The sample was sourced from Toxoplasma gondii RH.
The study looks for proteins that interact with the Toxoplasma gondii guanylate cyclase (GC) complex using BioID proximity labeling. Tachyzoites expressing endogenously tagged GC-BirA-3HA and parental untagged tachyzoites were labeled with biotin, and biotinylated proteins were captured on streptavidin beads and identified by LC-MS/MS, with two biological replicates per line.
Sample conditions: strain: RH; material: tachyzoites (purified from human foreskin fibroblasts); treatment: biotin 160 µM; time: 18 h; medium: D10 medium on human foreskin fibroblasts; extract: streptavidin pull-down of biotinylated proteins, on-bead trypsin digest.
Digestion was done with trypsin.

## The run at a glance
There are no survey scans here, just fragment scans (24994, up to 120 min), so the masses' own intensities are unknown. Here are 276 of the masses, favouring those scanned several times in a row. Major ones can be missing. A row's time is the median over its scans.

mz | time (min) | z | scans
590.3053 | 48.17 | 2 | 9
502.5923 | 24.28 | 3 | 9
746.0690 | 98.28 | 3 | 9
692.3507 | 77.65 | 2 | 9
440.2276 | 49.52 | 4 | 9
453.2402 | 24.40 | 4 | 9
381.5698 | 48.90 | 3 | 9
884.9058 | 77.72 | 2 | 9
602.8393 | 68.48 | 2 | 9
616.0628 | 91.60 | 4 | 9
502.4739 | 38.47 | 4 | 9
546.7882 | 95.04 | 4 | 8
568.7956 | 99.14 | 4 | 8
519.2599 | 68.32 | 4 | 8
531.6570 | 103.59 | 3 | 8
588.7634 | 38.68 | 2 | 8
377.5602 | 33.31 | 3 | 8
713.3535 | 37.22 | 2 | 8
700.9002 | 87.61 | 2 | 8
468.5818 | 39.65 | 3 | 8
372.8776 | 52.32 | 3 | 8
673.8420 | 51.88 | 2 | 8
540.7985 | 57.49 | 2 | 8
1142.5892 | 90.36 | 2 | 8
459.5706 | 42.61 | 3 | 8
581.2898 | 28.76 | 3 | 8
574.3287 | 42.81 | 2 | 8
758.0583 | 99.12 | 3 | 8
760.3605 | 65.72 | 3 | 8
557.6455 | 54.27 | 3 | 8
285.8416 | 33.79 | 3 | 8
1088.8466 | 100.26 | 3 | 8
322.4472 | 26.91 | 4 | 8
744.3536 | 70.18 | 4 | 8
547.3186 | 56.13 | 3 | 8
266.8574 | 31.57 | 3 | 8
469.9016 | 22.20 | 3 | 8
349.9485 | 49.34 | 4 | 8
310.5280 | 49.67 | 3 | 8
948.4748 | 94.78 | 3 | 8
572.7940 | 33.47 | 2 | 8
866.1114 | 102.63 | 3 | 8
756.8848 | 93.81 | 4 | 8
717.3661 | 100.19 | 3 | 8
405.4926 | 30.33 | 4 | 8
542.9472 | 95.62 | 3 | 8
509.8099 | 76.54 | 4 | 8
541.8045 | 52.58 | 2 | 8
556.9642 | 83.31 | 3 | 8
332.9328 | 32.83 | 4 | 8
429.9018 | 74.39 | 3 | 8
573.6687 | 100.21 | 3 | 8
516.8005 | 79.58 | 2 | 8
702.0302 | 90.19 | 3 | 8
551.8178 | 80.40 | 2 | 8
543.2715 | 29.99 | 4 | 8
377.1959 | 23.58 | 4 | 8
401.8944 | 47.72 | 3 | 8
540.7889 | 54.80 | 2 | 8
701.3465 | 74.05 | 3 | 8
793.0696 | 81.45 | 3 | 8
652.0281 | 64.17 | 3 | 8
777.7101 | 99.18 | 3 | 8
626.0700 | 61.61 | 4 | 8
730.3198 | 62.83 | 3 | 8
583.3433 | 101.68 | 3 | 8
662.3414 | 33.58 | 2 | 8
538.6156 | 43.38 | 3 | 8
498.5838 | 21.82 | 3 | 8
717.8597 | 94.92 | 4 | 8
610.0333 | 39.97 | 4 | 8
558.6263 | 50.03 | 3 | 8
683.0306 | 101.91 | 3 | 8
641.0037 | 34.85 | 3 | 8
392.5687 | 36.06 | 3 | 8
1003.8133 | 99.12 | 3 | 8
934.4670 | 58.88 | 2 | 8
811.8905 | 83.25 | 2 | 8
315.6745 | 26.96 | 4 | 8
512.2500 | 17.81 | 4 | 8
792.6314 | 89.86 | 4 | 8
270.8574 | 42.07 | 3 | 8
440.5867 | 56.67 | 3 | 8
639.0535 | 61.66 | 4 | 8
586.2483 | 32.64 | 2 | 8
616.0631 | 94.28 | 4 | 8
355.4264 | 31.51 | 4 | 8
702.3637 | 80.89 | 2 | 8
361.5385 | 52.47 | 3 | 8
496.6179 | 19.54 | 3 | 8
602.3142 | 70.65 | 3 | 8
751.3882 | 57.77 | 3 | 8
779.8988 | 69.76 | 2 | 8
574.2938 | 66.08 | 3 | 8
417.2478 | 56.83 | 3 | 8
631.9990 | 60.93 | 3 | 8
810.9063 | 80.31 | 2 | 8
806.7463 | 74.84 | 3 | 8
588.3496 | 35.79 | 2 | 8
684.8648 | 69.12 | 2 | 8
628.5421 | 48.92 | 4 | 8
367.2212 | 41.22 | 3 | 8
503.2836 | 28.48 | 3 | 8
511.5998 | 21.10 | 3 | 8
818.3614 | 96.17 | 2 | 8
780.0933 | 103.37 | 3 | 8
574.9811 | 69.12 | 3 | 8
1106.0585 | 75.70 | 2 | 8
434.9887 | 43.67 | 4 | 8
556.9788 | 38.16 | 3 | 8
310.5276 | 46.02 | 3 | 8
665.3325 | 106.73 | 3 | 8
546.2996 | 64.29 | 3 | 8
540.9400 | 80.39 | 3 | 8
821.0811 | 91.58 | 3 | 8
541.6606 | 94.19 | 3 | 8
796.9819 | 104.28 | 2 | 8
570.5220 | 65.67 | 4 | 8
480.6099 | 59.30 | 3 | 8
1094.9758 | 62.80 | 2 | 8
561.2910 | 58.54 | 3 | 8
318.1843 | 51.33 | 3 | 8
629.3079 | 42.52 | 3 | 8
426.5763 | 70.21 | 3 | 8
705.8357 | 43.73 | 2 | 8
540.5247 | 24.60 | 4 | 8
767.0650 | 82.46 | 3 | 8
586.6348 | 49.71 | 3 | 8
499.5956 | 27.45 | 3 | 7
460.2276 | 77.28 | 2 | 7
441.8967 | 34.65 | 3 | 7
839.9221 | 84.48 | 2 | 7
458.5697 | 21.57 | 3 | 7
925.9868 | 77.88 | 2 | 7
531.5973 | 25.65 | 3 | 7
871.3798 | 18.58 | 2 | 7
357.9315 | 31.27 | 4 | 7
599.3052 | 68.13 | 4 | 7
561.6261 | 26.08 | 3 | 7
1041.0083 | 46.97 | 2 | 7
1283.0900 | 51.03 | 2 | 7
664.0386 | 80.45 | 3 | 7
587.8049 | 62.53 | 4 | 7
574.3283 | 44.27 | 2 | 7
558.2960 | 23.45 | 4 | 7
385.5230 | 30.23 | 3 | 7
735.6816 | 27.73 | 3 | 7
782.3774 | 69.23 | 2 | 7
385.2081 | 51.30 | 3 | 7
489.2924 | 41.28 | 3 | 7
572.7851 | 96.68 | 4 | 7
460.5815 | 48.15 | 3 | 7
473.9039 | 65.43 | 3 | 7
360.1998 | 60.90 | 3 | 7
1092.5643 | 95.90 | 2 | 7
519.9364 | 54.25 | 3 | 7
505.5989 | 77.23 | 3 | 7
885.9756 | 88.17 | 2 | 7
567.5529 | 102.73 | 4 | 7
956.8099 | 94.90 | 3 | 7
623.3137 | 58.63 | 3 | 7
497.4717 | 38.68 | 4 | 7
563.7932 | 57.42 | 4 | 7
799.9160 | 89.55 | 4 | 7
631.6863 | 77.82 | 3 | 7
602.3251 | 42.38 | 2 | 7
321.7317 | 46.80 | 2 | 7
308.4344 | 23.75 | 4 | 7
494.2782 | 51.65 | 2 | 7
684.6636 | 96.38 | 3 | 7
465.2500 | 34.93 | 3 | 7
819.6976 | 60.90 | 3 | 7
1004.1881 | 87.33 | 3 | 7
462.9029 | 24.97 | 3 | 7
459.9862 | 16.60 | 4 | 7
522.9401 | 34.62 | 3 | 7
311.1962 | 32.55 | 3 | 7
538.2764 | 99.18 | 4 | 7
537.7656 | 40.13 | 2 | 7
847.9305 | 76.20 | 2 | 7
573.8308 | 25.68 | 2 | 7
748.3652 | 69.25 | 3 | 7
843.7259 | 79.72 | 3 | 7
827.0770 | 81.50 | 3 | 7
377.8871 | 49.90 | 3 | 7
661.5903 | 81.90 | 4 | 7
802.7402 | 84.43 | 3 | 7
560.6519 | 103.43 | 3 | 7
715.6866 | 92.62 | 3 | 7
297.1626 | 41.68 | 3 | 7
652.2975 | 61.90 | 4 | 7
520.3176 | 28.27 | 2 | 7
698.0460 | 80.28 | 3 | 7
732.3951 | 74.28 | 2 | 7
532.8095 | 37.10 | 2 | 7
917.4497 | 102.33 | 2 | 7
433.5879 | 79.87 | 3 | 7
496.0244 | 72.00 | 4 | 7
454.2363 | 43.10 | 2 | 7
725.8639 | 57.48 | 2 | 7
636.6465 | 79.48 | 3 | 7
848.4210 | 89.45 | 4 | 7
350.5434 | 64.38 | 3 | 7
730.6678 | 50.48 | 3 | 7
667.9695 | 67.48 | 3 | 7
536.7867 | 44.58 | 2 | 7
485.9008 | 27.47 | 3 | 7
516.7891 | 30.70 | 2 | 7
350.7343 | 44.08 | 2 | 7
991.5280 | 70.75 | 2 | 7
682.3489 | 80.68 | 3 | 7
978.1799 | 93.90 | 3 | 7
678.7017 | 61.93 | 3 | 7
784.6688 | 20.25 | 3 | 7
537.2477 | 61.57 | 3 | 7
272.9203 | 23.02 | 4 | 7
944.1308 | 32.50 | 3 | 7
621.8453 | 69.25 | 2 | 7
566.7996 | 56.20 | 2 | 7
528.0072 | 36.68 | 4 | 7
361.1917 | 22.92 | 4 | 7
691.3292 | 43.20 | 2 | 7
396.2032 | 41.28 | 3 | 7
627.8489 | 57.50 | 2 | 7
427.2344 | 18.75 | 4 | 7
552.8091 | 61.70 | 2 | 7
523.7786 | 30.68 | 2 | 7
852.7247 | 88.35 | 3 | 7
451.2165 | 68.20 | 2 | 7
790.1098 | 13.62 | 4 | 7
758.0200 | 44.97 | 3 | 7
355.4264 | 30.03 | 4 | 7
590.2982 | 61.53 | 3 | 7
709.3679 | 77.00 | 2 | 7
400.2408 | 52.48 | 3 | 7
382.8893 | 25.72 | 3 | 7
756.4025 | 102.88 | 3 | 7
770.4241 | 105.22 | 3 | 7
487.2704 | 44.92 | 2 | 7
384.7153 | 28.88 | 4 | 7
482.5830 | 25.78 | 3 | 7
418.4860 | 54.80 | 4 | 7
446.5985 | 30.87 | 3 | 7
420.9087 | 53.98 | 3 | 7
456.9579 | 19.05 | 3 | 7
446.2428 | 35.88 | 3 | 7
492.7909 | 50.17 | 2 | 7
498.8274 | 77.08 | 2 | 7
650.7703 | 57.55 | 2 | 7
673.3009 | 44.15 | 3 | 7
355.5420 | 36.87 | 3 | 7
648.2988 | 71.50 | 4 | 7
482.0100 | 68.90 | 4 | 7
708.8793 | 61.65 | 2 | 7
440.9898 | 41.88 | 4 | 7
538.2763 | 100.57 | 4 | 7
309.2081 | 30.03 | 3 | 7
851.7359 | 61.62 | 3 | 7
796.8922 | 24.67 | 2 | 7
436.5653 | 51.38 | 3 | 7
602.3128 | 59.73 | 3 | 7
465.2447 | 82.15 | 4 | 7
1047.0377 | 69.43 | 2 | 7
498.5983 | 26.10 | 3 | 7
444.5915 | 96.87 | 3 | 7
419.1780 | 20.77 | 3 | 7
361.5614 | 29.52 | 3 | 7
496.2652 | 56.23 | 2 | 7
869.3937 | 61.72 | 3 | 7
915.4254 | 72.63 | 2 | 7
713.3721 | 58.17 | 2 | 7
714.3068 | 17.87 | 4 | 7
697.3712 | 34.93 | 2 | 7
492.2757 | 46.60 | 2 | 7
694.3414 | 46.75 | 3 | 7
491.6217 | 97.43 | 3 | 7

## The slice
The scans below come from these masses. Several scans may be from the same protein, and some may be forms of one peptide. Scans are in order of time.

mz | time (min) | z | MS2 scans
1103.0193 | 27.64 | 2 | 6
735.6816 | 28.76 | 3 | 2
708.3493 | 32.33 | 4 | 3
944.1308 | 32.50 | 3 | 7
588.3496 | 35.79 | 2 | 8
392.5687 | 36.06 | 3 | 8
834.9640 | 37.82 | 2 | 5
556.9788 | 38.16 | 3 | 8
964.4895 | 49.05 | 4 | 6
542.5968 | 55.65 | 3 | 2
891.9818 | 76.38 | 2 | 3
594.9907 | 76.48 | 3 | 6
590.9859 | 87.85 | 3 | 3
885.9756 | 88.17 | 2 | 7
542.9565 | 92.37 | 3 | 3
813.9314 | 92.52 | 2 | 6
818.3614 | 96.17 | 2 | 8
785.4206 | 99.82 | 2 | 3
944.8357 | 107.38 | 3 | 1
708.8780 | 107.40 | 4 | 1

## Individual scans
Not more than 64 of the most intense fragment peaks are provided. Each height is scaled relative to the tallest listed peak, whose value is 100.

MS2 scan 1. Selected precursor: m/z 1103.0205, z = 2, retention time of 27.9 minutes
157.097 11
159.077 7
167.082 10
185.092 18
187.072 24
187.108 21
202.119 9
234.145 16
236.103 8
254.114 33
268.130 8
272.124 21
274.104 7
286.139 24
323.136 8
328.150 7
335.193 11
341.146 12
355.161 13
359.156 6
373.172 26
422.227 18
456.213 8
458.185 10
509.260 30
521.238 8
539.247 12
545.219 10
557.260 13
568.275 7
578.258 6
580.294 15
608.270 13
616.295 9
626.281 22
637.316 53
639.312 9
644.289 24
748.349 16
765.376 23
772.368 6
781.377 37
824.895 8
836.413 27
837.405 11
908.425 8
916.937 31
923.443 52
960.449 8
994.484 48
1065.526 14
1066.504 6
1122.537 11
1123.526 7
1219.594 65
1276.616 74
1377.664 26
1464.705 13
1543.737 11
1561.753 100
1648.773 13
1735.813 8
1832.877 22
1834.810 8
Call: GEVSPSSPSTGPGAASAQGASSTSK, 0.99
Source protein: Acetyl-CoA carboxylase ACC1 (TGRH88_000360, A0A7J6KFZ0)
Assigned peaks: 157.097: internal SP-CO; 159.077: a2; 167.082: internal SP-H2O; 185.092: internal SP; 187.072: b2; 187.108: internal VS; 234.145: y2; 254.114: internal SPS-H2O; 268.130: b3-H2O; 272.124: internal SPS; 286.139: b3; 335.193: y3; 355.161: b4-H2O; 359.156: internal SPSS; 373.172: b4; 422.227: y4; 456.213: internal PSSPS; 509.260: y5; 539.247: b6-H2O; 557.260: b6; 580.294: y6; 616.295: a7; 626.281: b7-H2O; 637.316: y7; 644.289: b7; 748.349: y8-NH3; 765.376: y8; 772.368: y18-H2O++; 781.377: y18++; 824.895: y19++; 836.413: y9; 908.425: y21-NH3++; 916.937: y21++; 923.443: y10; 960.449: y22++; 994.484: y11; 1065.526: y12; 1122.537: y13; 1219.594: y14; 1276.616: y15; 1377.664: y16; 1464.705: y17; 1543.737: y18-H2O; 1561.753: y18; 1648.773: y19; 1735.813: y20; 1832.877: y21

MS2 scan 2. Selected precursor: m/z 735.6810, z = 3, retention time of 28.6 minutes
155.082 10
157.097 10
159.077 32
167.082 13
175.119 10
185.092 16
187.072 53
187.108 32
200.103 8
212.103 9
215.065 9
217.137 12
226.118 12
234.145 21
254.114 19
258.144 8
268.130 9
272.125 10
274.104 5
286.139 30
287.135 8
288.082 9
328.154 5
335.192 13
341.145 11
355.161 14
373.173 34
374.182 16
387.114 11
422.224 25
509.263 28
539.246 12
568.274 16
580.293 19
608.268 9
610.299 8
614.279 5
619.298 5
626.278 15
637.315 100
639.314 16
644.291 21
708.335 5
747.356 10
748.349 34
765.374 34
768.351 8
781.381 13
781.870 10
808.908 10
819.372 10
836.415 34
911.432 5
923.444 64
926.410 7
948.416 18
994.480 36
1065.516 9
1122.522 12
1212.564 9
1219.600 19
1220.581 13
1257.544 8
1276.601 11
The same neutral mass as scan 1, in a different charge state. Shared peaks include scan 1's y8, y9, y10, y11, y12, y14, y15 and y18++.
Call: GEVSPSSPSTGPGAASAQGASSTSK, 0.99
Source protein: Acetyl-CoA carboxylase ACC1 (TGRH88_000360, A0A7J6KFZ0)
Assigned peaks: 155.082: internal GP; 157.097: internal SP-CO; 159.077: a2; 167.082: internal SP-H2O; 185.092: internal SP; 187.072: b2; 187.108: internal VS; 200.103: internal AQ; 212.103: internal GPG; 226.118: internal PGA; 234.145: y2; 254.114: internal SPS-H2O; 258.144: a3; 268.130: b3-H2O; 272.125: internal SPS; 286.139: b3; 287.135: internal SAQ; 335.192: y3; 355.161: b4-H2O; 373.173: b4; 374.182: y8-H2O++; 422.224: y4; 509.263: y5; 539.246: b6-H2O; 580.293: y6; 610.299: y14++; 619.298: y7-H2O; 626.278: b7-H2O; 637.315: y7; 644.291: b7; 747.356: y8-H2O; 748.349: y8-NH3; 765.374: y8; 781.381: y18++; 836.415: y9; 923.444: y10; 994.480: y11; 1065.516: y12; 1219.600: y14; 1276.601: y15

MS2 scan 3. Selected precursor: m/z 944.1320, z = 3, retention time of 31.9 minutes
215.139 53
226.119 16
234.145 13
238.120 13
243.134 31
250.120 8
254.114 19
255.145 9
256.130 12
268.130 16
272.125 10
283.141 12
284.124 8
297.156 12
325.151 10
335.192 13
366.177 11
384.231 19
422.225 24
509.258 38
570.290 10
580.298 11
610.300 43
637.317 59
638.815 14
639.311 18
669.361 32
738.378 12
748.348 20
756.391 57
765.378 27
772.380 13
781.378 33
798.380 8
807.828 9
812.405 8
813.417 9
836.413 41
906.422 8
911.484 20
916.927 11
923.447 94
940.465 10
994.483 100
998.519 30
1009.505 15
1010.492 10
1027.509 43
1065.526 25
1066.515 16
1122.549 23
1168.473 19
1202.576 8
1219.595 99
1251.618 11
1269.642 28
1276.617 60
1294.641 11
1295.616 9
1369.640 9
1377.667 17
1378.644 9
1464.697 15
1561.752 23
Compared with scan 1, the neutral mass is about 625.35 Da heavier. Shared peaks include that scan's y13, y14, y15, y16, y17, y18, y18++ and y21++. Shifted by that mass: scan 1's b3 to 911.484 (b9 here), b4 to 998.519 (b10 here), b7 to 1269.642 (b13 here).
Call: LEPSAKGEVSPSSPSTGPGAASAQGASSTSK, 0.99
Source protein: Acetyl-CoA carboxylase ACC1 (TGRH88_000360, A0A7J6KFZ0)
Assigned peaks: 215.139: a2; 226.119: internal PGA; 234.145: y2; 238.120: internal PSA-H2O; 243.134: b2; 254.114: internal SPS-H2O; 256.130: internal PSA; 272.125: internal SPS; 283.141: internal GPGA; 297.156: internal PGAA; 335.192: y3; 422.225: y4; 509.258: y5; 570.290: internal PSAKGE; 580.298: y6; 610.300: y14++; 637.317: y7; 638.815: y15++; 639.311: y15++ M+1; 748.348: y8-NH3; 765.378: y8; 772.380: y18-H2O++; 781.378: y18++; 836.413: y9; 906.422: y10-NH3; 911.484: b9; 916.927: y21++; 923.447: y10; 994.483: y11; 998.519: b10; 1065.526: y12; 1122.549: y13; 1202.576: y27++; 1219.595: y14; 1251.618: b13-H2O; 1269.642: b13; 1276.617: y15; 1294.641: y29++; 1377.667: y16; 1464.697: y17; 1561.752: y18

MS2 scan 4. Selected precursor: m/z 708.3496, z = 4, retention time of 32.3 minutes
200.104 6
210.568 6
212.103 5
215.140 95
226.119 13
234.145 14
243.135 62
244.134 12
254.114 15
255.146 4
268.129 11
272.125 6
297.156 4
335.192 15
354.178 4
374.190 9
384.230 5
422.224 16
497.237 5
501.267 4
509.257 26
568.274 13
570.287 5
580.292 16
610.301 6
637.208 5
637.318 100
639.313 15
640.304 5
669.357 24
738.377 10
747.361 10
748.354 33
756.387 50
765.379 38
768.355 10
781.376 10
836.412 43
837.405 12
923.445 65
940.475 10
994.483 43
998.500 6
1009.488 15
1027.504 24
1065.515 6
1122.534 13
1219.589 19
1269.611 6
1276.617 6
The same neutral mass as scan 3, at another charge and at about the same time. The peaks in common include that scan's y10, y11, y12, y13, y14, y14++, y15 and y18++.
Call: LEPSAKGEVSPSSPSTGPGAASAQGASSTSK, 0.99
Source protein: Acetyl-CoA carboxylase ACC1 (TGRH88_000360, A0A7J6KFZ0)
Assigned peaks: 200.104: internal AQ; 212.103: internal GPG; 215.140: a2; 226.119: internal PGA; 234.145: y2; 243.135: b2; 254.114: internal SPS-H2O; 272.125: internal SPS; 297.156: internal PGAA; 335.192: y3; 374.190: y8-H2O++; 422.224: y4; 497.237: internal PSTGPG; 509.257: y5; 570.287: internal PSAKGE; 580.292: y6; 610.301: y14++; 637.318: y7; 747.361: y8-H2O; 748.354: y8-NH3; 765.379: y8; 781.376: y18++; 836.412: y9; 923.445: y10; 994.483: y11; 1065.515: y12; 1122.534: y13; 1219.589: y14; 1276.617: y15

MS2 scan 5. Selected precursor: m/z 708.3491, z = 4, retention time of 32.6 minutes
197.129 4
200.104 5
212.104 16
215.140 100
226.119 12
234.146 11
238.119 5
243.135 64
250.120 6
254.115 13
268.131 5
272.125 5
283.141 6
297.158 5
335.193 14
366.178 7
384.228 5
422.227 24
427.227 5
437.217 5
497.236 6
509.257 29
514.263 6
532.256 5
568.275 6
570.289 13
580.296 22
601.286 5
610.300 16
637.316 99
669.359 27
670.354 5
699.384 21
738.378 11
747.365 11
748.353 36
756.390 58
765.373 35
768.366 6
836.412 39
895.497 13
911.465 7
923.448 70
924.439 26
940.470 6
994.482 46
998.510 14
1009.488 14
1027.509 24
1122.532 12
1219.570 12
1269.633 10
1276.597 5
Same precursor as scan 4 and at about the same time. Recurring here: scan 4's y6, y7, y8, y9, y10, y11, y13 and y14++.
Call: LEPSAKGEVSPSSPSTGPGAASAQGASSTSK, 0.99
Source protein: Acetyl-CoA carboxylase ACC1 (TGRH88_000360, A0A7J6KFZ0)
Assigned peaks: 200.104: internal AQ; 212.104: internal GPG; 215.140: a2; 226.119: internal PGA; 234.146: y2; 243.135: b2; 254.115: internal SPS-H2O; 272.125: internal SPS; 283.141: internal GPGA; 297.158: internal PGAA; 335.193: y3; 422.227: y4; 497.236: internal PSTGPG; 509.257: y5; 570.289: internal PSAKGE; 580.296: y6; 610.300: y14++; 637.316: y7; 747.365: y8-H2O; 748.353: y8-NH3; 765.373: y8; 836.412: y9; 923.448: y10; 994.482: y11; 998.510: b10; 1122.532: y13; 1269.633: b13

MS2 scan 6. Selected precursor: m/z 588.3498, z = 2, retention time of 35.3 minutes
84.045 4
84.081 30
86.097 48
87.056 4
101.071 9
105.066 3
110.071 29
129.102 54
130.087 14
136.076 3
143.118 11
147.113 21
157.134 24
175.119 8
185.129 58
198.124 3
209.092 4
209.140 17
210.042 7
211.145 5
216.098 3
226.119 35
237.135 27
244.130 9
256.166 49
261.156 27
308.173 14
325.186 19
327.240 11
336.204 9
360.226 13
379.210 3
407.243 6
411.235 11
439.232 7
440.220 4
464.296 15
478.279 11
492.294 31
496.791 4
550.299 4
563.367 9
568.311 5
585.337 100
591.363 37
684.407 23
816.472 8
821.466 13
Call: LAAVHVPQVNK, 0.99
Source protein: Acetyl-CoA carboxylase ACC1 (TGRH88_000360, A0A7J6KFZ0)
Assigned peaks: 84.045: imm. Q-NH3; 84.081: imm. K-NH3; 86.097: imm. L/I; 87.056: imm. N; 101.071: imm. Q; 110.071: imm. H; 129.102: y1-H2O; 130.087: y1-NH3; 147.113: y1; 157.134: a2; 185.129: b2; 198.124: internal PQ-CO; 209.140: internal VH-CO; 226.119: internal PQ; 237.135: internal VH; 244.130: y2-NH3; 256.166: b3; 261.156: y2; 308.173: internal AVH; 325.186: internal VPQ; 336.204: internal VHV; 360.226: y3; 379.210: internal AAVH; 407.243: internal AVHV; 411.235: y7++; 439.232: internal PQVN; 464.296: a5; 492.294: b5; 563.367: a6; 568.311: y5-NH3; 585.337: y5; 591.363: b6; 684.407: y6; 816.472: b8; 821.466: y7

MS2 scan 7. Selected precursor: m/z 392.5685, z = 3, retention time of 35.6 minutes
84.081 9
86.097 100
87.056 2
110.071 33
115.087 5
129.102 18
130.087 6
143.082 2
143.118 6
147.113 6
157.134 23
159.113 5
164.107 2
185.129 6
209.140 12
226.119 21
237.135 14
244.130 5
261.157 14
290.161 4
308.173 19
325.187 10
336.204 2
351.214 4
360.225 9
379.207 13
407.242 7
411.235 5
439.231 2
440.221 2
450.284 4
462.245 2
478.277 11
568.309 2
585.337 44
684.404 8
Same neutral mass as scan 6, at another charge and at about the same time. The peaks in common include scan 6's b2, y1, y2, y3, y5, y6 and y7++.
Call: LAAVHVPQVNK, 0.99
Source protein: Acetyl-CoA carboxylase ACC1 (TGRH88_000360, A0A7J6KFZ0)
Assigned peaks: 84.081: imm. K-NH3; 86.097: imm. L/I; 87.056: imm. N; 110.071: imm. H; 115.087: internal AA-CO; 129.102: y1-H2O; 130.087: y1-NH3; 143.082: internal AA; 147.113: y1; 157.134: a2; 185.129: b2; 209.140: internal VH-CO; 226.119: internal PQ; 237.135: internal VH; 244.130: y2-NH3; 261.157: y2; 308.173: internal AVH; 325.187: internal VPQ; 336.204: internal VHV; 360.225: y3; 379.207: internal AAVH; 407.242: internal AVHV; 411.235: y7++; 439.231: internal PQVN; 462.245: internal HVPQ; 568.309: y5-NH3; 585.337: y5; 684.404: y6

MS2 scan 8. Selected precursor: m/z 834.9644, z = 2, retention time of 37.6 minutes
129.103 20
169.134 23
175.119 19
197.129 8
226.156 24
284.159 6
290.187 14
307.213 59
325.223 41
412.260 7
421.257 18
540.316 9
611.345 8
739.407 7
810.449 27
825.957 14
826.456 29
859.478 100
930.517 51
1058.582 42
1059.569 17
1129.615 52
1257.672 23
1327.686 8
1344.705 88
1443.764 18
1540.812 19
Call: KPVSQAQAPQNVFVR, 0.99
Source protein: Acetyl-CoA carboxylase ACC1 (TGRH88_000360, A0A7J6KFZ0)
Assigned peaks: 169.134: internal PV-CO; 175.119: y1; 197.129: internal PV; 226.156: b2; 284.159: internal PVS; 307.213: b3-H2O; 325.223: b3; 412.260: b4; 421.257: y3; 540.316: b5; 611.345: b6; 739.407: b7; 810.449: b8; 825.957: p-H2O++; 826.456: p-NH3++; 859.478: y7; 930.517: y8; 1058.582: y9; 1129.615: y10; 1257.672: y11; 1327.686: y12-NH3; 1344.705: y12; 1443.764: y13; 1540.812: y14

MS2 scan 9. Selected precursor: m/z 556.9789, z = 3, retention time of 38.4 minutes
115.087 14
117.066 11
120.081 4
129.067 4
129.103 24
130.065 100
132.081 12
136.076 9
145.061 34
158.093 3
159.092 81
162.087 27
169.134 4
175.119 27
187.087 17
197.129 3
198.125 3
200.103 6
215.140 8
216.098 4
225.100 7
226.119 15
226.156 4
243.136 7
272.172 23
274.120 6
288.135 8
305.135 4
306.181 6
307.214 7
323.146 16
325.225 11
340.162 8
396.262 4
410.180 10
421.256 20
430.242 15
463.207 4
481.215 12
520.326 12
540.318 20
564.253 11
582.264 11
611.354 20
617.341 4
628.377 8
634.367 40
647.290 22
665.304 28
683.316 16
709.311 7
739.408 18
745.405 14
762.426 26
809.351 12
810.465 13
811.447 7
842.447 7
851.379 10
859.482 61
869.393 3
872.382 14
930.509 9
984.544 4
The same neutral mass as scan 8, at another charge. Shared peaks include that scan's b3, b5, b6, b7, y1, y3, y7 and y8.
Call: KPVSQAQAPQNVFVR, 0.99
Source protein: Acetyl-CoA carboxylase ACC1 (TGRH88_000360, A0A7J6KFZ0)
Assigned peaks: 120.081: imm. F; 158.093: y1-NH3; 175.119: y1; 226.156: b2; 306.181: b6++; 307.214: b3-H2O; 325.225: b3; 340.162: internal PQN; 421.256: y3; 430.242: y7++; 520.326: y4; 540.318: b5; 611.354: b6; 617.341: y5-NH3; 634.367: y5; 739.408: b7; 745.405: y6-NH3; 762.426: y6; 842.447: y7-NH3; 859.482: y7; 930.509: y8

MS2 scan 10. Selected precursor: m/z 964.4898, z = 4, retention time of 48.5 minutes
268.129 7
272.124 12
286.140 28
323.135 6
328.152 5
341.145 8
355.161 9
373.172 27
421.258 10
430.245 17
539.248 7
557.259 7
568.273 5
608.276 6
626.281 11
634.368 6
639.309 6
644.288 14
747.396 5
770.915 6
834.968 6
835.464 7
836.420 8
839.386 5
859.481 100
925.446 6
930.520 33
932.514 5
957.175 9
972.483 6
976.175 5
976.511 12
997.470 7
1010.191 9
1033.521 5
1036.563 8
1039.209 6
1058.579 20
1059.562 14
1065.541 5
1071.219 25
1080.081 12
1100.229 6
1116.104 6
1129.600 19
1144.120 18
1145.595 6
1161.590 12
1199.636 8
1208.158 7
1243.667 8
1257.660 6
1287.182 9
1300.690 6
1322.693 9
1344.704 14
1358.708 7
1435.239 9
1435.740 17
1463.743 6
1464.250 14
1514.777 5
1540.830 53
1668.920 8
Relative to scan 1, this peptide measures about 1649.90 Da heavier. Shared peaks include scan 1's b3, b4, b6 and b7.
Call: GEVSPSSPSTGPGAASAQGASSTSKKPVSQAQAPQNVFVR, 0.99
Source protein: Acetyl-CoA carboxylase ACC1 (TGRH88_000360, A0A7J6KFZ0)
Assigned peaks: 268.129: b3-H2O; 272.124: internal SPS; 286.140: b3; 355.161: b4-H2O; 373.172: b4; 421.258: y3; 430.245: y7++; 539.248: b6-H2O; 557.259: b6; 626.281: b7-H2O; 634.368: y5; 644.288: b7; 770.915: y14++; 834.968: y15++; 835.464: y15++ M+1; 859.481: y7; 930.520: y8; 957.175: y29+++; 976.175: y30+++; 976.511: y30+++ M+1; 1036.563: y19++; 1058.579: y9; 1071.219: y33+++; 1080.081: y20++; 1100.229: y34+++; 1129.600: y10; 1144.120: y22++; 1161.590: y36+++; 1199.636: y23-NH3++; 1208.158: y23++; 1243.667: y24++; 1257.660: y11; 1287.182: y25++; 1322.693: y26++; 1344.704: y12; 1435.239: y29++; 1435.740: y29++ M+1; 1463.743: y30++; 1464.250: y30++ M+1; 1540.830: y14; 1668.920: y15

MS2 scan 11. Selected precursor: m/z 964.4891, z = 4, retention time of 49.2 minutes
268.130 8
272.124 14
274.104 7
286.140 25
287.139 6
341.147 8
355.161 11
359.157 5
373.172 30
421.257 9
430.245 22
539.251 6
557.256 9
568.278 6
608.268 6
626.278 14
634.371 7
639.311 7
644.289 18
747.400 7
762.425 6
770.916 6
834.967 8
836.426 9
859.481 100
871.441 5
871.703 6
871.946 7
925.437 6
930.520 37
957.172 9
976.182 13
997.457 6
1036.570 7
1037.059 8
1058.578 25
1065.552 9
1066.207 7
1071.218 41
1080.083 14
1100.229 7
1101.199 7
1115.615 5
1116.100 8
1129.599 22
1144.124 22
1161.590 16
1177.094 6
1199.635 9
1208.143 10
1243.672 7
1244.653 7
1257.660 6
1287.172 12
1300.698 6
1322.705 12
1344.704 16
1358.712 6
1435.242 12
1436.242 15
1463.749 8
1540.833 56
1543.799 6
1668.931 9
The same precursor as scan 10. The peaks in common include that scan's y26++, y29++, y29+++, y30++, y30+++, y33+++, y34+++ and y36+++.
Call: GEVSPSSPSTGPGAASAQGASSTSKKPVSQAQAPQNVFVR, 0.99
Source protein: Acetyl-CoA carboxylase ACC1 (TGRH88_000360, A0A7J6KFZ0)
Assigned peaks: 268.130: b3-H2O; 272.124: internal SPS; 286.140: b3; 355.161: b4-H2O; 359.157: internal SPSS; 373.172: b4; 421.257: y3; 430.245: y7++; 539.251: b6-H2O; 557.256: b6; 626.278: b7-H2O; 634.371: y5; 644.289: b7; 762.425: y6; 770.916: y14++; 834.967: y15++; 859.481: y7; 930.520: y8; 957.172: y29+++; 976.182: y30+++; 1036.570: y19++; 1058.578: y9; 1071.218: y33+++; 1080.083: y20++; 1100.229: y34+++; 1115.615: y21++; 1129.599: y10; 1144.124: y22++; 1161.590: y36+++; 1199.635: y23-NH3++; 1208.143: y23++; 1243.672: y24++; 1257.660: y11; 1287.172: y25++; 1322.705: y26++; 1344.704: y12; 1435.242: y29++; 1463.749: y30++; 1540.833: y14; 1668.931: y15

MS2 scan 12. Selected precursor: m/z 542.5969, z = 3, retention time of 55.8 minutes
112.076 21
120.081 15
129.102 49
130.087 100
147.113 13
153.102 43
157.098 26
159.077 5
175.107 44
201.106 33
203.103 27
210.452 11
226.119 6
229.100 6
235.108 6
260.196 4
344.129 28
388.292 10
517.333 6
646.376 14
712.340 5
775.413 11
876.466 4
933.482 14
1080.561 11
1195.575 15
Call: TTPMDFGTEEEKLK, 0.99
Source protein: Acetyl-CoA carboxylase ACC1 (TGRH88_000360, A0A7J6KFZ0)
Assigned peaks: 120.081: imm. F; 129.102: y1-H2O; 130.087: y1-NH3; 147.113: y1; 159.077: internal GT; 175.107: a2; 201.106: internal PM-CO; 203.103: b2; 229.100: internal PM; 260.196: y2; 344.129: internal PMD; 388.292: y3; 517.333: y4; 646.376: y5; 712.340: y12++; 775.413: y6; 876.466: y7; 933.482: y8; 1080.561: y9; 1195.575: y10

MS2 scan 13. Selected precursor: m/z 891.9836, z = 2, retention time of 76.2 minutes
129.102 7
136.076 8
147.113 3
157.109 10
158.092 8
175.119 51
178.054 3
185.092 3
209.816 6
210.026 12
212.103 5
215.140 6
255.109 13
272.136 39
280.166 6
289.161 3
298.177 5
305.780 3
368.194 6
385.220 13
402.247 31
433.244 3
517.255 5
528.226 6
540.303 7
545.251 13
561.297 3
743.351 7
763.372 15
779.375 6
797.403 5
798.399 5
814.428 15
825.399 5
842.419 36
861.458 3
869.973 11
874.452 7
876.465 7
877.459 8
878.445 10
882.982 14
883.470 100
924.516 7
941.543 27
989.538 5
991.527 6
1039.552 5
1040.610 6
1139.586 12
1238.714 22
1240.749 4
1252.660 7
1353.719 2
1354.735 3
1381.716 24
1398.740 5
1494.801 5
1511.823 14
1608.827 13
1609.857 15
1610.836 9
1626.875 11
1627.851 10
Call: RDLC[Carbamidomethyl]PTVPSLIELNR, 0.99
Source protein: Acetyl-CoA carboxylase ACC1 (TGRH88_000360, A0A7J6KFZ0)
Assigned peaks: 157.109: y1-H2O; 158.092: y1-NH3; 175.119: y1; 185.092: internal PS; 255.109: b2-NH3; 272.136: b2; 280.166: internal PTV-H2O; 289.161: y2; 298.177: internal PTV; 368.194: b3-NH3; 385.220: b3; 402.247: y3; 517.255: a4; 528.226: b4-NH3; 540.303: internal PSLIE; 545.251: b4; 561.297: b10-H2O++; 743.351: b6; 814.428: a7; 825.399: b7-NH3; 842.419: b7; 882.982: p-H2O++; 883.470: p-NH3++; 924.516: y8-NH3; 941.543: y8; 1040.610: y9; 1139.586: b10; 1238.714: y11; 1353.719: a12; 1381.716: b12; 1398.740: y12; 1494.801: b13; 1511.823: y13

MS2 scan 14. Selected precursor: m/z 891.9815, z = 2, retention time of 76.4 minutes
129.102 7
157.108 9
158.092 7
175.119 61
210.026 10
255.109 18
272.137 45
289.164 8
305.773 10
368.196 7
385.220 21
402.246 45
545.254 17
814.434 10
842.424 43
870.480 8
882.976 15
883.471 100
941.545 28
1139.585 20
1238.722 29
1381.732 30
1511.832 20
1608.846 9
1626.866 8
Same precursor as scan 13 and at about the same time. Shared peaks include that scan's b10, b12, y1, y2, y3, y8, y11 and y13.
Call: RDLC[Carbamidomethyl]PTVPSLIELNR, 0.99
Source protein: Acetyl-CoA carboxylase ACC1 (TGRH88_000360, A0A7J6KFZ0)
Assigned peaks: 157.108: y1-H2O; 158.092: y1-NH3; 175.119: y1; 255.109: b2-NH3; 272.137: b2; 289.164: y2; 368.196: b3-NH3; 385.220: b3; 402.246: y3; 545.254: b4; 842.424: b7; 882.976: p-H2O++; 883.471: p-NH3++; 941.545: y8; 1139.585: b10; 1238.722: y11; 1381.732: b12; 1511.832: y13; 1608.846: b14; 1626.866: y14

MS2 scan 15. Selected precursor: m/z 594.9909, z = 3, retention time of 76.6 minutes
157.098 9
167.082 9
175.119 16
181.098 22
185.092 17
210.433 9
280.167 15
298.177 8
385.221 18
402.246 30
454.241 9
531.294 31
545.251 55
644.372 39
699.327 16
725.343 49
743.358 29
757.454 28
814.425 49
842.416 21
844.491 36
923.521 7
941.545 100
Same neutral mass as scan 13, at another charge and at about the same time. The peaks in common include that scan's b3, b4, b6, b7, y1, y3 and y8.
Call: RDLC[Carbamidomethyl]PTVPSLIELNR, 0.99
Source protein: Acetyl-CoA carboxylase ACC1 (TGRH88_000360, A0A7J6KFZ0)
Assigned peaks: 157.098: internal PS-CO; 167.082: internal PS-H2O; 175.119: y1; 185.092: internal PS; 280.167: internal PTV-H2O; 298.177: internal PTV; 385.221: b3; 402.246: y3; 531.294: y4; 545.251: b4; 644.372: y5; 725.343: b6-H2O; 743.358: b6; 757.454: y6; 814.425: a7; 842.416: b7; 844.491: y7; 923.521: y8-H2O; 941.545: y8

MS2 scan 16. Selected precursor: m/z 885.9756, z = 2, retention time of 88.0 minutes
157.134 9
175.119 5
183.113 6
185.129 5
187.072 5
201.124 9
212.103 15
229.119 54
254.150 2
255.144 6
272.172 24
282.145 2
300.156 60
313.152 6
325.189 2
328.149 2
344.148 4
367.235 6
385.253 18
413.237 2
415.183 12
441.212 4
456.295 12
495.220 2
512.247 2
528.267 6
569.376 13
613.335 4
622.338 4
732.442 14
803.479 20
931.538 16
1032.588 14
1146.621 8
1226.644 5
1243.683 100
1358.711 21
Call: LDALDPNTQAYLALPR, 0.99
Source protein: Acetyl-CoA carboxylase ACC1 (TGRH88_000360, A0A7J6KFZ0)
Assigned peaks: 157.134: internal AL-CO; 175.119: y1; 185.129: internal AL; 187.072: internal DA; 201.124: a2; 212.103: internal PN; 229.119: b2; 255.144: y2-NH3; 272.172: y2; 282.145: b3-H2O; 300.156: b3; 313.152: internal PNT; 385.253: y3; 413.237: b4; 415.183: internal DALD; 441.212: internal PNTQ; 456.295: y4; 512.247: internal PNTQA; 528.267: b5; 569.376: y5; 613.335: y11-H2O++; 622.338: y11++; 732.442: y6; 803.479: y7; 931.538: y8; 1032.588: y9; 1146.621: y10; 1226.644: y11-NH3; 1243.683: y11; 1358.711: y12

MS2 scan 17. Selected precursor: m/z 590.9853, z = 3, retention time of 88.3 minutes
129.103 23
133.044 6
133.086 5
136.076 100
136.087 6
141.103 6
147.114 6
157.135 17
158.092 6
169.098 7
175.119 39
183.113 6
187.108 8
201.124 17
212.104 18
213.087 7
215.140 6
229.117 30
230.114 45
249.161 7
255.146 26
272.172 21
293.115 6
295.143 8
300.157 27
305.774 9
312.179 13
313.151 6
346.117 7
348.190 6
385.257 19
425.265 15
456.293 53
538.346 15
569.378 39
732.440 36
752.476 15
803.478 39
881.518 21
Same neutral mass as scan 16, in a different charge state and at about the same time. The peaks in common include scan 16's b3, y1, y2, y3, y4, y5, y6 and y7.
Call: LDALDPNTQAYLALPR, 0.99
Source protein: Acetyl-CoA carboxylase ACC1 (TGRH88_000360, A0A7J6KFZ0)
Assigned peaks: 136.076: imm. Y; 158.092: y1-NH3; 175.119: y1; 201.124: a2; 212.104: internal PN; 213.087: internal DP; 229.117: b2; 230.114: internal TQ; 255.146: y2-NH3; 272.172: y2; 295.143: internal PNT-H2O; 300.157: b3; 313.151: internal PNT; 348.190: internal AYL; 385.257: y3; 456.293: y4; 569.378: y5; 732.440: y6; 803.478: y7

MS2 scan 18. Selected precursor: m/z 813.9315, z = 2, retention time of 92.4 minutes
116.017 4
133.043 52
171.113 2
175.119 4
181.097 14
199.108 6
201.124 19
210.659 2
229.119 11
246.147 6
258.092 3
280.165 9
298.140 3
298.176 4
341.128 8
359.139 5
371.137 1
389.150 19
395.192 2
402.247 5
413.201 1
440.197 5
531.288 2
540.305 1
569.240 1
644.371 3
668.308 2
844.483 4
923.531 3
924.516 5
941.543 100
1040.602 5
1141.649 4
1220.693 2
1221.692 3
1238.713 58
Relative to scan 14, this peptide measures about 156.10 Da lighter. The peaks in common include scan 14's y1, y3, y8 and y11. Moved by the same mass: scan 14's b3 to 229.119 (b2 here), b4 to 389.150 (b3 here).
Call: DLC[Carbamidomethyl]PTVPSLIELNR, 0.99
Source protein: Acetyl-CoA carboxylase ACC1 (TGRH88_000360, A0A7J6KFZ0)
Assigned peaks: 133.043: imm. C(cam); 171.113: internal PT-CO; 175.119: y1; 181.097: internal PT-H2O; 199.108: internal PT; 201.124: a2; 229.119: b2; 258.092: internal C[Carbamidomethyl]P; 280.165: internal PTV-H2O; 298.176: internal PTV; 341.128: internal C[Carbamidomethyl]PT-H2O; 359.139: internal C[Carbamidomethyl]PT; 371.137: b3-H2O; 389.150: b3; 402.247: y3; 531.288: y4; 540.305: internal PSLIE; 569.240: b5-H2O; 644.371: y5; 668.308: b6-H2O; 844.483: y7; 923.531: y8-H2O; 924.516: y8-NH3; 941.543: y8; 1040.602: y9; 1141.649: y10; 1220.693: y11-H2O; 1221.692: y11-NH3; 1238.713: y11

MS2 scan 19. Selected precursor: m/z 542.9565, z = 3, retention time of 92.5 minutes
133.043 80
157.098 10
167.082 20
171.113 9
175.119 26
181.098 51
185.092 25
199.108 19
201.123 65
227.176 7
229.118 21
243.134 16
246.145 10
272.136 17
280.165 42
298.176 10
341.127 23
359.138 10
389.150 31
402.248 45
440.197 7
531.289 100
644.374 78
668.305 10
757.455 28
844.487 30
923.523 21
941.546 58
The same neutral mass as scan 18, in a different charge state and at about the same time. Recurring here: scan 18's b2, b3, y1, y3, y4, y5, y7 and y8.
Call: DLC[Carbamidomethyl]PTVPSLIELNR, 0.99
Source protein: Acetyl-CoA carboxylase ACC1 (TGRH88_000360, A0A7J6KFZ0)
Assigned peaks: 133.043: imm. C(cam); 157.098: internal PS-CO; 167.082: internal PS-H2O; 171.113: internal PT-CO; 175.119: y1; 181.098: internal PT-H2O; 185.092: internal PS; 199.108: internal PT; 201.123: a2; 227.176: internal LI; 229.118: b2; 243.134: internal IE; 272.136: y2-NH3; 280.165: internal PTV-H2O; 298.176: internal PTV; 341.127: internal C[Carbamidomethyl]PT-H2O; 359.138: internal C[Carbamidomethyl]PT; 389.150: b3; 402.248: y3; 531.289: y4; 644.374: y5; 668.305: b6-H2O; 757.455: y6; 844.487: y7; 923.523: y8-H2O; 941.546: y8

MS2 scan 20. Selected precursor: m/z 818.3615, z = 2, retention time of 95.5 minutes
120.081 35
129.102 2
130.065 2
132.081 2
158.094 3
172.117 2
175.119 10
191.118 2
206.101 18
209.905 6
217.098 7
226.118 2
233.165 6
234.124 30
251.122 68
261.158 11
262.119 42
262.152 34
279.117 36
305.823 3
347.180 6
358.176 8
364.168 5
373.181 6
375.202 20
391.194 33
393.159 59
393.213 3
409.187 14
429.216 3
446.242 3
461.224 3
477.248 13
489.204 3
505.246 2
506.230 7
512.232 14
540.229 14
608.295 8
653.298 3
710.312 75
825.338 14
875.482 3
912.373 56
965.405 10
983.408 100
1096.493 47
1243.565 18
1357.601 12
Call: MFNFLASDGFDESR, 0.99
Source protein: Acetyl-CoA carboxylase ACC1 (TGRH88_000360, A0A7J6KFZ0)
Assigned peaks: 120.081: imm. F; 158.094: y1-NH3; 175.119: y1; 233.165: internal FL-CO; 234.124: internal FN-CO; 251.122: a2; 261.158: internal FL; 262.119: internal FN; 262.152: y2; 279.117: b2; 373.181: y3-H2O; 375.202: internal NFL; 391.194: y3; 393.159: b3; 409.187: internal FNF; 446.242: internal NFLA; 512.232: a4; 540.229: b4; 710.312: y6; 825.338: y7; 912.373: y8; 983.408: y9; 1096.493: y10; 1243.565: y11; 1357.601: y12

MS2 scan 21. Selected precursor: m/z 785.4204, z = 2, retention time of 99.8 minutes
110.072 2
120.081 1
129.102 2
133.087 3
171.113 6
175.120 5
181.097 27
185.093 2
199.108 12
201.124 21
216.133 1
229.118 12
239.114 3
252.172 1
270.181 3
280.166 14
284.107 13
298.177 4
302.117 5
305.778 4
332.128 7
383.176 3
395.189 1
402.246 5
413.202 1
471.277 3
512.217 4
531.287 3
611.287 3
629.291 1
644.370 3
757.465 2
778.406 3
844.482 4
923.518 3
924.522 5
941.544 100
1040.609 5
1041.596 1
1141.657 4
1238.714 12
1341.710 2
Compared with scan 19, the neutral mass is about 57.02 Da lighter. Recurring here: that scan's b2, y1, y3, y4, y5, y6, y7 and y8. Moved by the same mass: scan 19's b3 to 332.128.
Call: DLCPTVPSLIELNR, 0.99
Source protein: Acetyl-CoA carboxylase ACC1 (TGRH88_000360, A0A7J6KFZ0)
Assigned peaks: 171.113: internal PT-CO; 175.120: y1; 181.097: internal PT-H2O; 185.093: internal PS; 199.108: internal PT; 201.124: a2; 229.118: b2; 280.166: internal PTV-H2O; 284.107: internal CPT-H2O; 298.177: internal PTV; 302.117: internal CPT; 332.128: b3; 402.246: y3; 471.277: y8++; 512.217: b5-H2O; 531.287: y4; 611.287: b6-H2O; 629.291: b6; 644.370: y5; 757.465: y6; 844.482: y7; 923.518: y8-H2O; 924.522: y8-NH3; 941.544: y8; 1040.609: y9; 1141.657: y10; 1238.714: y11; 1341.710: y12

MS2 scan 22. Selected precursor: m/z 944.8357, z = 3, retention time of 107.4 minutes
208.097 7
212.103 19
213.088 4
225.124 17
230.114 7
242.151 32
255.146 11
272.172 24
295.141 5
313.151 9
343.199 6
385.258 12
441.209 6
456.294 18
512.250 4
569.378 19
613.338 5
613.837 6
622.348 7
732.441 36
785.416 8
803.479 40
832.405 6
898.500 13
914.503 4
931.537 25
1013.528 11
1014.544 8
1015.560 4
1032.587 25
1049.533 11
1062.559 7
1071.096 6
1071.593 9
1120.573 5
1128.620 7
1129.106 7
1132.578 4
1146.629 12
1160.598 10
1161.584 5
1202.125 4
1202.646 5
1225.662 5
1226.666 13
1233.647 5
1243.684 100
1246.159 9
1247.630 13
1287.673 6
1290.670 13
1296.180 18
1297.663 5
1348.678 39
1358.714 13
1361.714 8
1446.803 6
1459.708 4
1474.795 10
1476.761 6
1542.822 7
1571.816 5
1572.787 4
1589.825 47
Relative to scan 16, this peptide measures about 1061.55 Da heavier. The peaks in common include that scan's y6, y7, y8, y9, y10, y11, y11++ and y12. Shifted by that mass: scan 16's b2 to 1290.670 (b11 here), b3 to 1361.714 (b12 here), b4 to 1474.795 (b13 here), b5 to 1589.825 (b14 here).
Call: LQTSFDLTRLDALDPNTQAYLALPR, 0.99
Source protein: Acetyl-CoA carboxylase ACC1 (TGRH88_000360, A0A7J6KFZ0)
Assigned peaks: 212.103: internal PN; 213.088: internal DP; 225.124: b2-NH3; 230.114: internal QT; 242.151: b2; 255.146: y2-NH3; 272.172: y2; 295.141: internal PNT-H2O; 313.151: internal PNT; 343.199: b3; 385.258: y3; 441.209: internal PNTQ; 456.294: y4; 512.250: internal PNTQA; 569.378: y5; 613.338: y11-H2O++; 613.837: y11-NH3++; 622.348: y11++; 732.441: y6; 803.479: y7; 914.503: y8-NH3; 931.537: y8; 1014.544: y18++; 1015.560: y9-NH3; 1032.587: y9; 1062.559: b9; 1071.096: y19++; 1071.593: y19++ M+1; 1132.578: b20++; 1146.629: y10; 1225.662: y11-H2O; 1226.666: y11-NH3; 1243.684: y11; 1287.673: y23-NH3++; 1290.670: b11; 1296.180: y23++; 1358.714: y12; 1361.714: b12; 1446.803: a13; 1474.795: b13; 1542.822: y14; 1571.816: b14-H2O; 1572.787: b14-NH3; 1589.825: b14

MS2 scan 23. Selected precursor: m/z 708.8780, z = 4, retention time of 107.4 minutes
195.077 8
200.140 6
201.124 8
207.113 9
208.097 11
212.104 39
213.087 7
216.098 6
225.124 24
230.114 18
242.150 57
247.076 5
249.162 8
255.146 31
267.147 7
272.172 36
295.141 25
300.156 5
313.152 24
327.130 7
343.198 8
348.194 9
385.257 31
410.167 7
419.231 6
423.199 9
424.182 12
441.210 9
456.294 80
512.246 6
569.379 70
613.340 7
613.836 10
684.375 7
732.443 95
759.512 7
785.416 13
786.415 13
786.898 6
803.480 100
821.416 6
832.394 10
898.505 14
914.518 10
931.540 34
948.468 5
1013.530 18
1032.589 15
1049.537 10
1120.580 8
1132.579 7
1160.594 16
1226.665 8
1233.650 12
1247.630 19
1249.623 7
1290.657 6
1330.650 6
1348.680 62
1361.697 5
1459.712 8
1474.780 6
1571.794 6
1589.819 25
The same neutral mass as scan 22, in a different charge state and at about the same time. Shared peaks include scan 22's y2, y3, y4, y5, y6, y7, y8 and y9.
Call: LQTSFDLTRLDALDPNTQAYLALPR, 0.99
Source protein: Acetyl-CoA carboxylase ACC1 (TGRH88_000360, A0A7J6KFZ0)
Assigned peaks: 212.104: internal PN; 213.087: internal DP; 216.098: internal NT; 225.124: b2-NH3; 230.114: internal QT; 242.150: b2; 255.146: y2-NH3; 272.172: y2; 295.141: internal PNT-H2O; 300.156: internal LDA; 313.152: internal PNT; 327.130: internal DPN; 343.198: b3; 348.194: internal AYL; 385.257: y3; 419.231: internal AYLA; 441.210: internal PNTQ; 456.294: y4; 512.246: internal PNTQA; 569.379: y5; 613.340: y11-H2O++; 613.836: y11-NH3++; 732.443: y6; 786.415: b14-H2O++; 786.898: b14-NH3++; 803.480: y7; 914.518: y8-NH3; 931.540: y8; 1032.589: y9; 1226.665: y11-NH3; 1589.819: b14

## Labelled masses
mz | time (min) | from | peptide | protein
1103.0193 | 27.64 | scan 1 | GEVSPSSPSTGPGAASAQGASSTSK | Acetyl-CoA carboxylase ACC1 (A0A7J6KFZ0)
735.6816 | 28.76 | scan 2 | GEVSPSSPSTGPGAASAQGASSTSK | Acetyl-CoA carboxylase ACC1 (A0A7J6KFZ0)
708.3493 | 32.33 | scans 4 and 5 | LEPSAKGEVSPSSPSTGPGAASAQGASSTSK | Acetyl-CoA carboxylase ACC1 (A0A7J6KFZ0)
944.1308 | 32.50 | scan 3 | LEPSAKGEVSPSSPSTGPGAASAQGASSTSK | Acetyl-CoA carboxylase ACC1 (A0A7J6KFZ0)
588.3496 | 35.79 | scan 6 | LAAVHVPQVNK | Acetyl-CoA carboxylase ACC1 (A0A7J6KFZ0)
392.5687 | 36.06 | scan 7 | LAAVHVPQVNK | Acetyl-CoA carboxylase ACC1 (A0A7J6KFZ0)
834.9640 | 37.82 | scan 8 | KPVSQAQAPQNVFVR | Acetyl-CoA carboxylase ACC1 (A0A7J6KFZ0)
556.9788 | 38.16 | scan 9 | KPVSQAQAPQNVFVR | Acetyl-CoA carboxylase ACC1 (A0A7J6KFZ0)
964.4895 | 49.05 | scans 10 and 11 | GEVSPSSPSTGPGAASAQGASSTSKKPVSQAQAPQNVFVR | Acetyl-CoA carboxylase ACC1 (A0A7J6KFZ0)
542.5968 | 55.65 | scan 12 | TTPMDFGTEEEKLK | Acetyl-CoA carboxylase ACC1 (A0A7J6KFZ0)
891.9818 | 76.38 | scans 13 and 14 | RDLC[Carbamidomethyl]PTVPSLIELNR | Acetyl-CoA carboxylase ACC1 (A0A7J6KFZ0)
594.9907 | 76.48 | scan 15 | RDLC[Carbamidomethyl]PTVPSLIELNR | Acetyl-CoA carboxylase ACC1 (A0A7J6KFZ0)
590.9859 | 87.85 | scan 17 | LDALDPNTQAYLALPR | Acetyl-CoA carboxylase ACC1 (A0A7J6KFZ0)
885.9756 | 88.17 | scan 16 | LDALDPNTQAYLALPR | Acetyl-CoA carboxylase ACC1 (A0A7J6KFZ0)
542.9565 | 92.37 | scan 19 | DLC[Carbamidomethyl]PTVPSLIELNR | Acetyl-CoA carboxylase ACC1 (A0A7J6KFZ0)
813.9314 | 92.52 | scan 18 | DLC[Carbamidomethyl]PTVPSLIELNR | Acetyl-CoA carboxylase ACC1 (A0A7J6KFZ0)
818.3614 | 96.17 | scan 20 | MFNFLASDGFDESR | Acetyl-CoA carboxylase ACC1 (A0A7J6KFZ0)
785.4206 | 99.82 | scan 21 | DLCPTVPSLIELNR | Acetyl-CoA carboxylase ACC1 (A0A7J6KFZ0)
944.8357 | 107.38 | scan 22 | LQTSFDLTRLDALDPNTQAYLALPR | Acetyl-CoA carboxylase ACC1 (A0A7J6KFZ0)
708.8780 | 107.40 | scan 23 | LQTSFDLTRLDALDPNTQAYLALPR | Acetyl-CoA carboxylase ACC1 (A0A7J6KFZ0)

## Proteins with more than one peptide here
- Scans 1, 2, 3, 4, 5, 6, 7, 8, 9, 10, 11, 12, 13, 14, 15, 16, 17, 18, 19, 20, 21, 22 and 23: 11 peptides of Acetyl-CoA carboxylase ACC1 (TGRH88_000360, A0A7J6KFZ0). These scans cover residues 1411-1424, 1445-1455, 1459-1472 and 1475-1560 of its 2600 residues.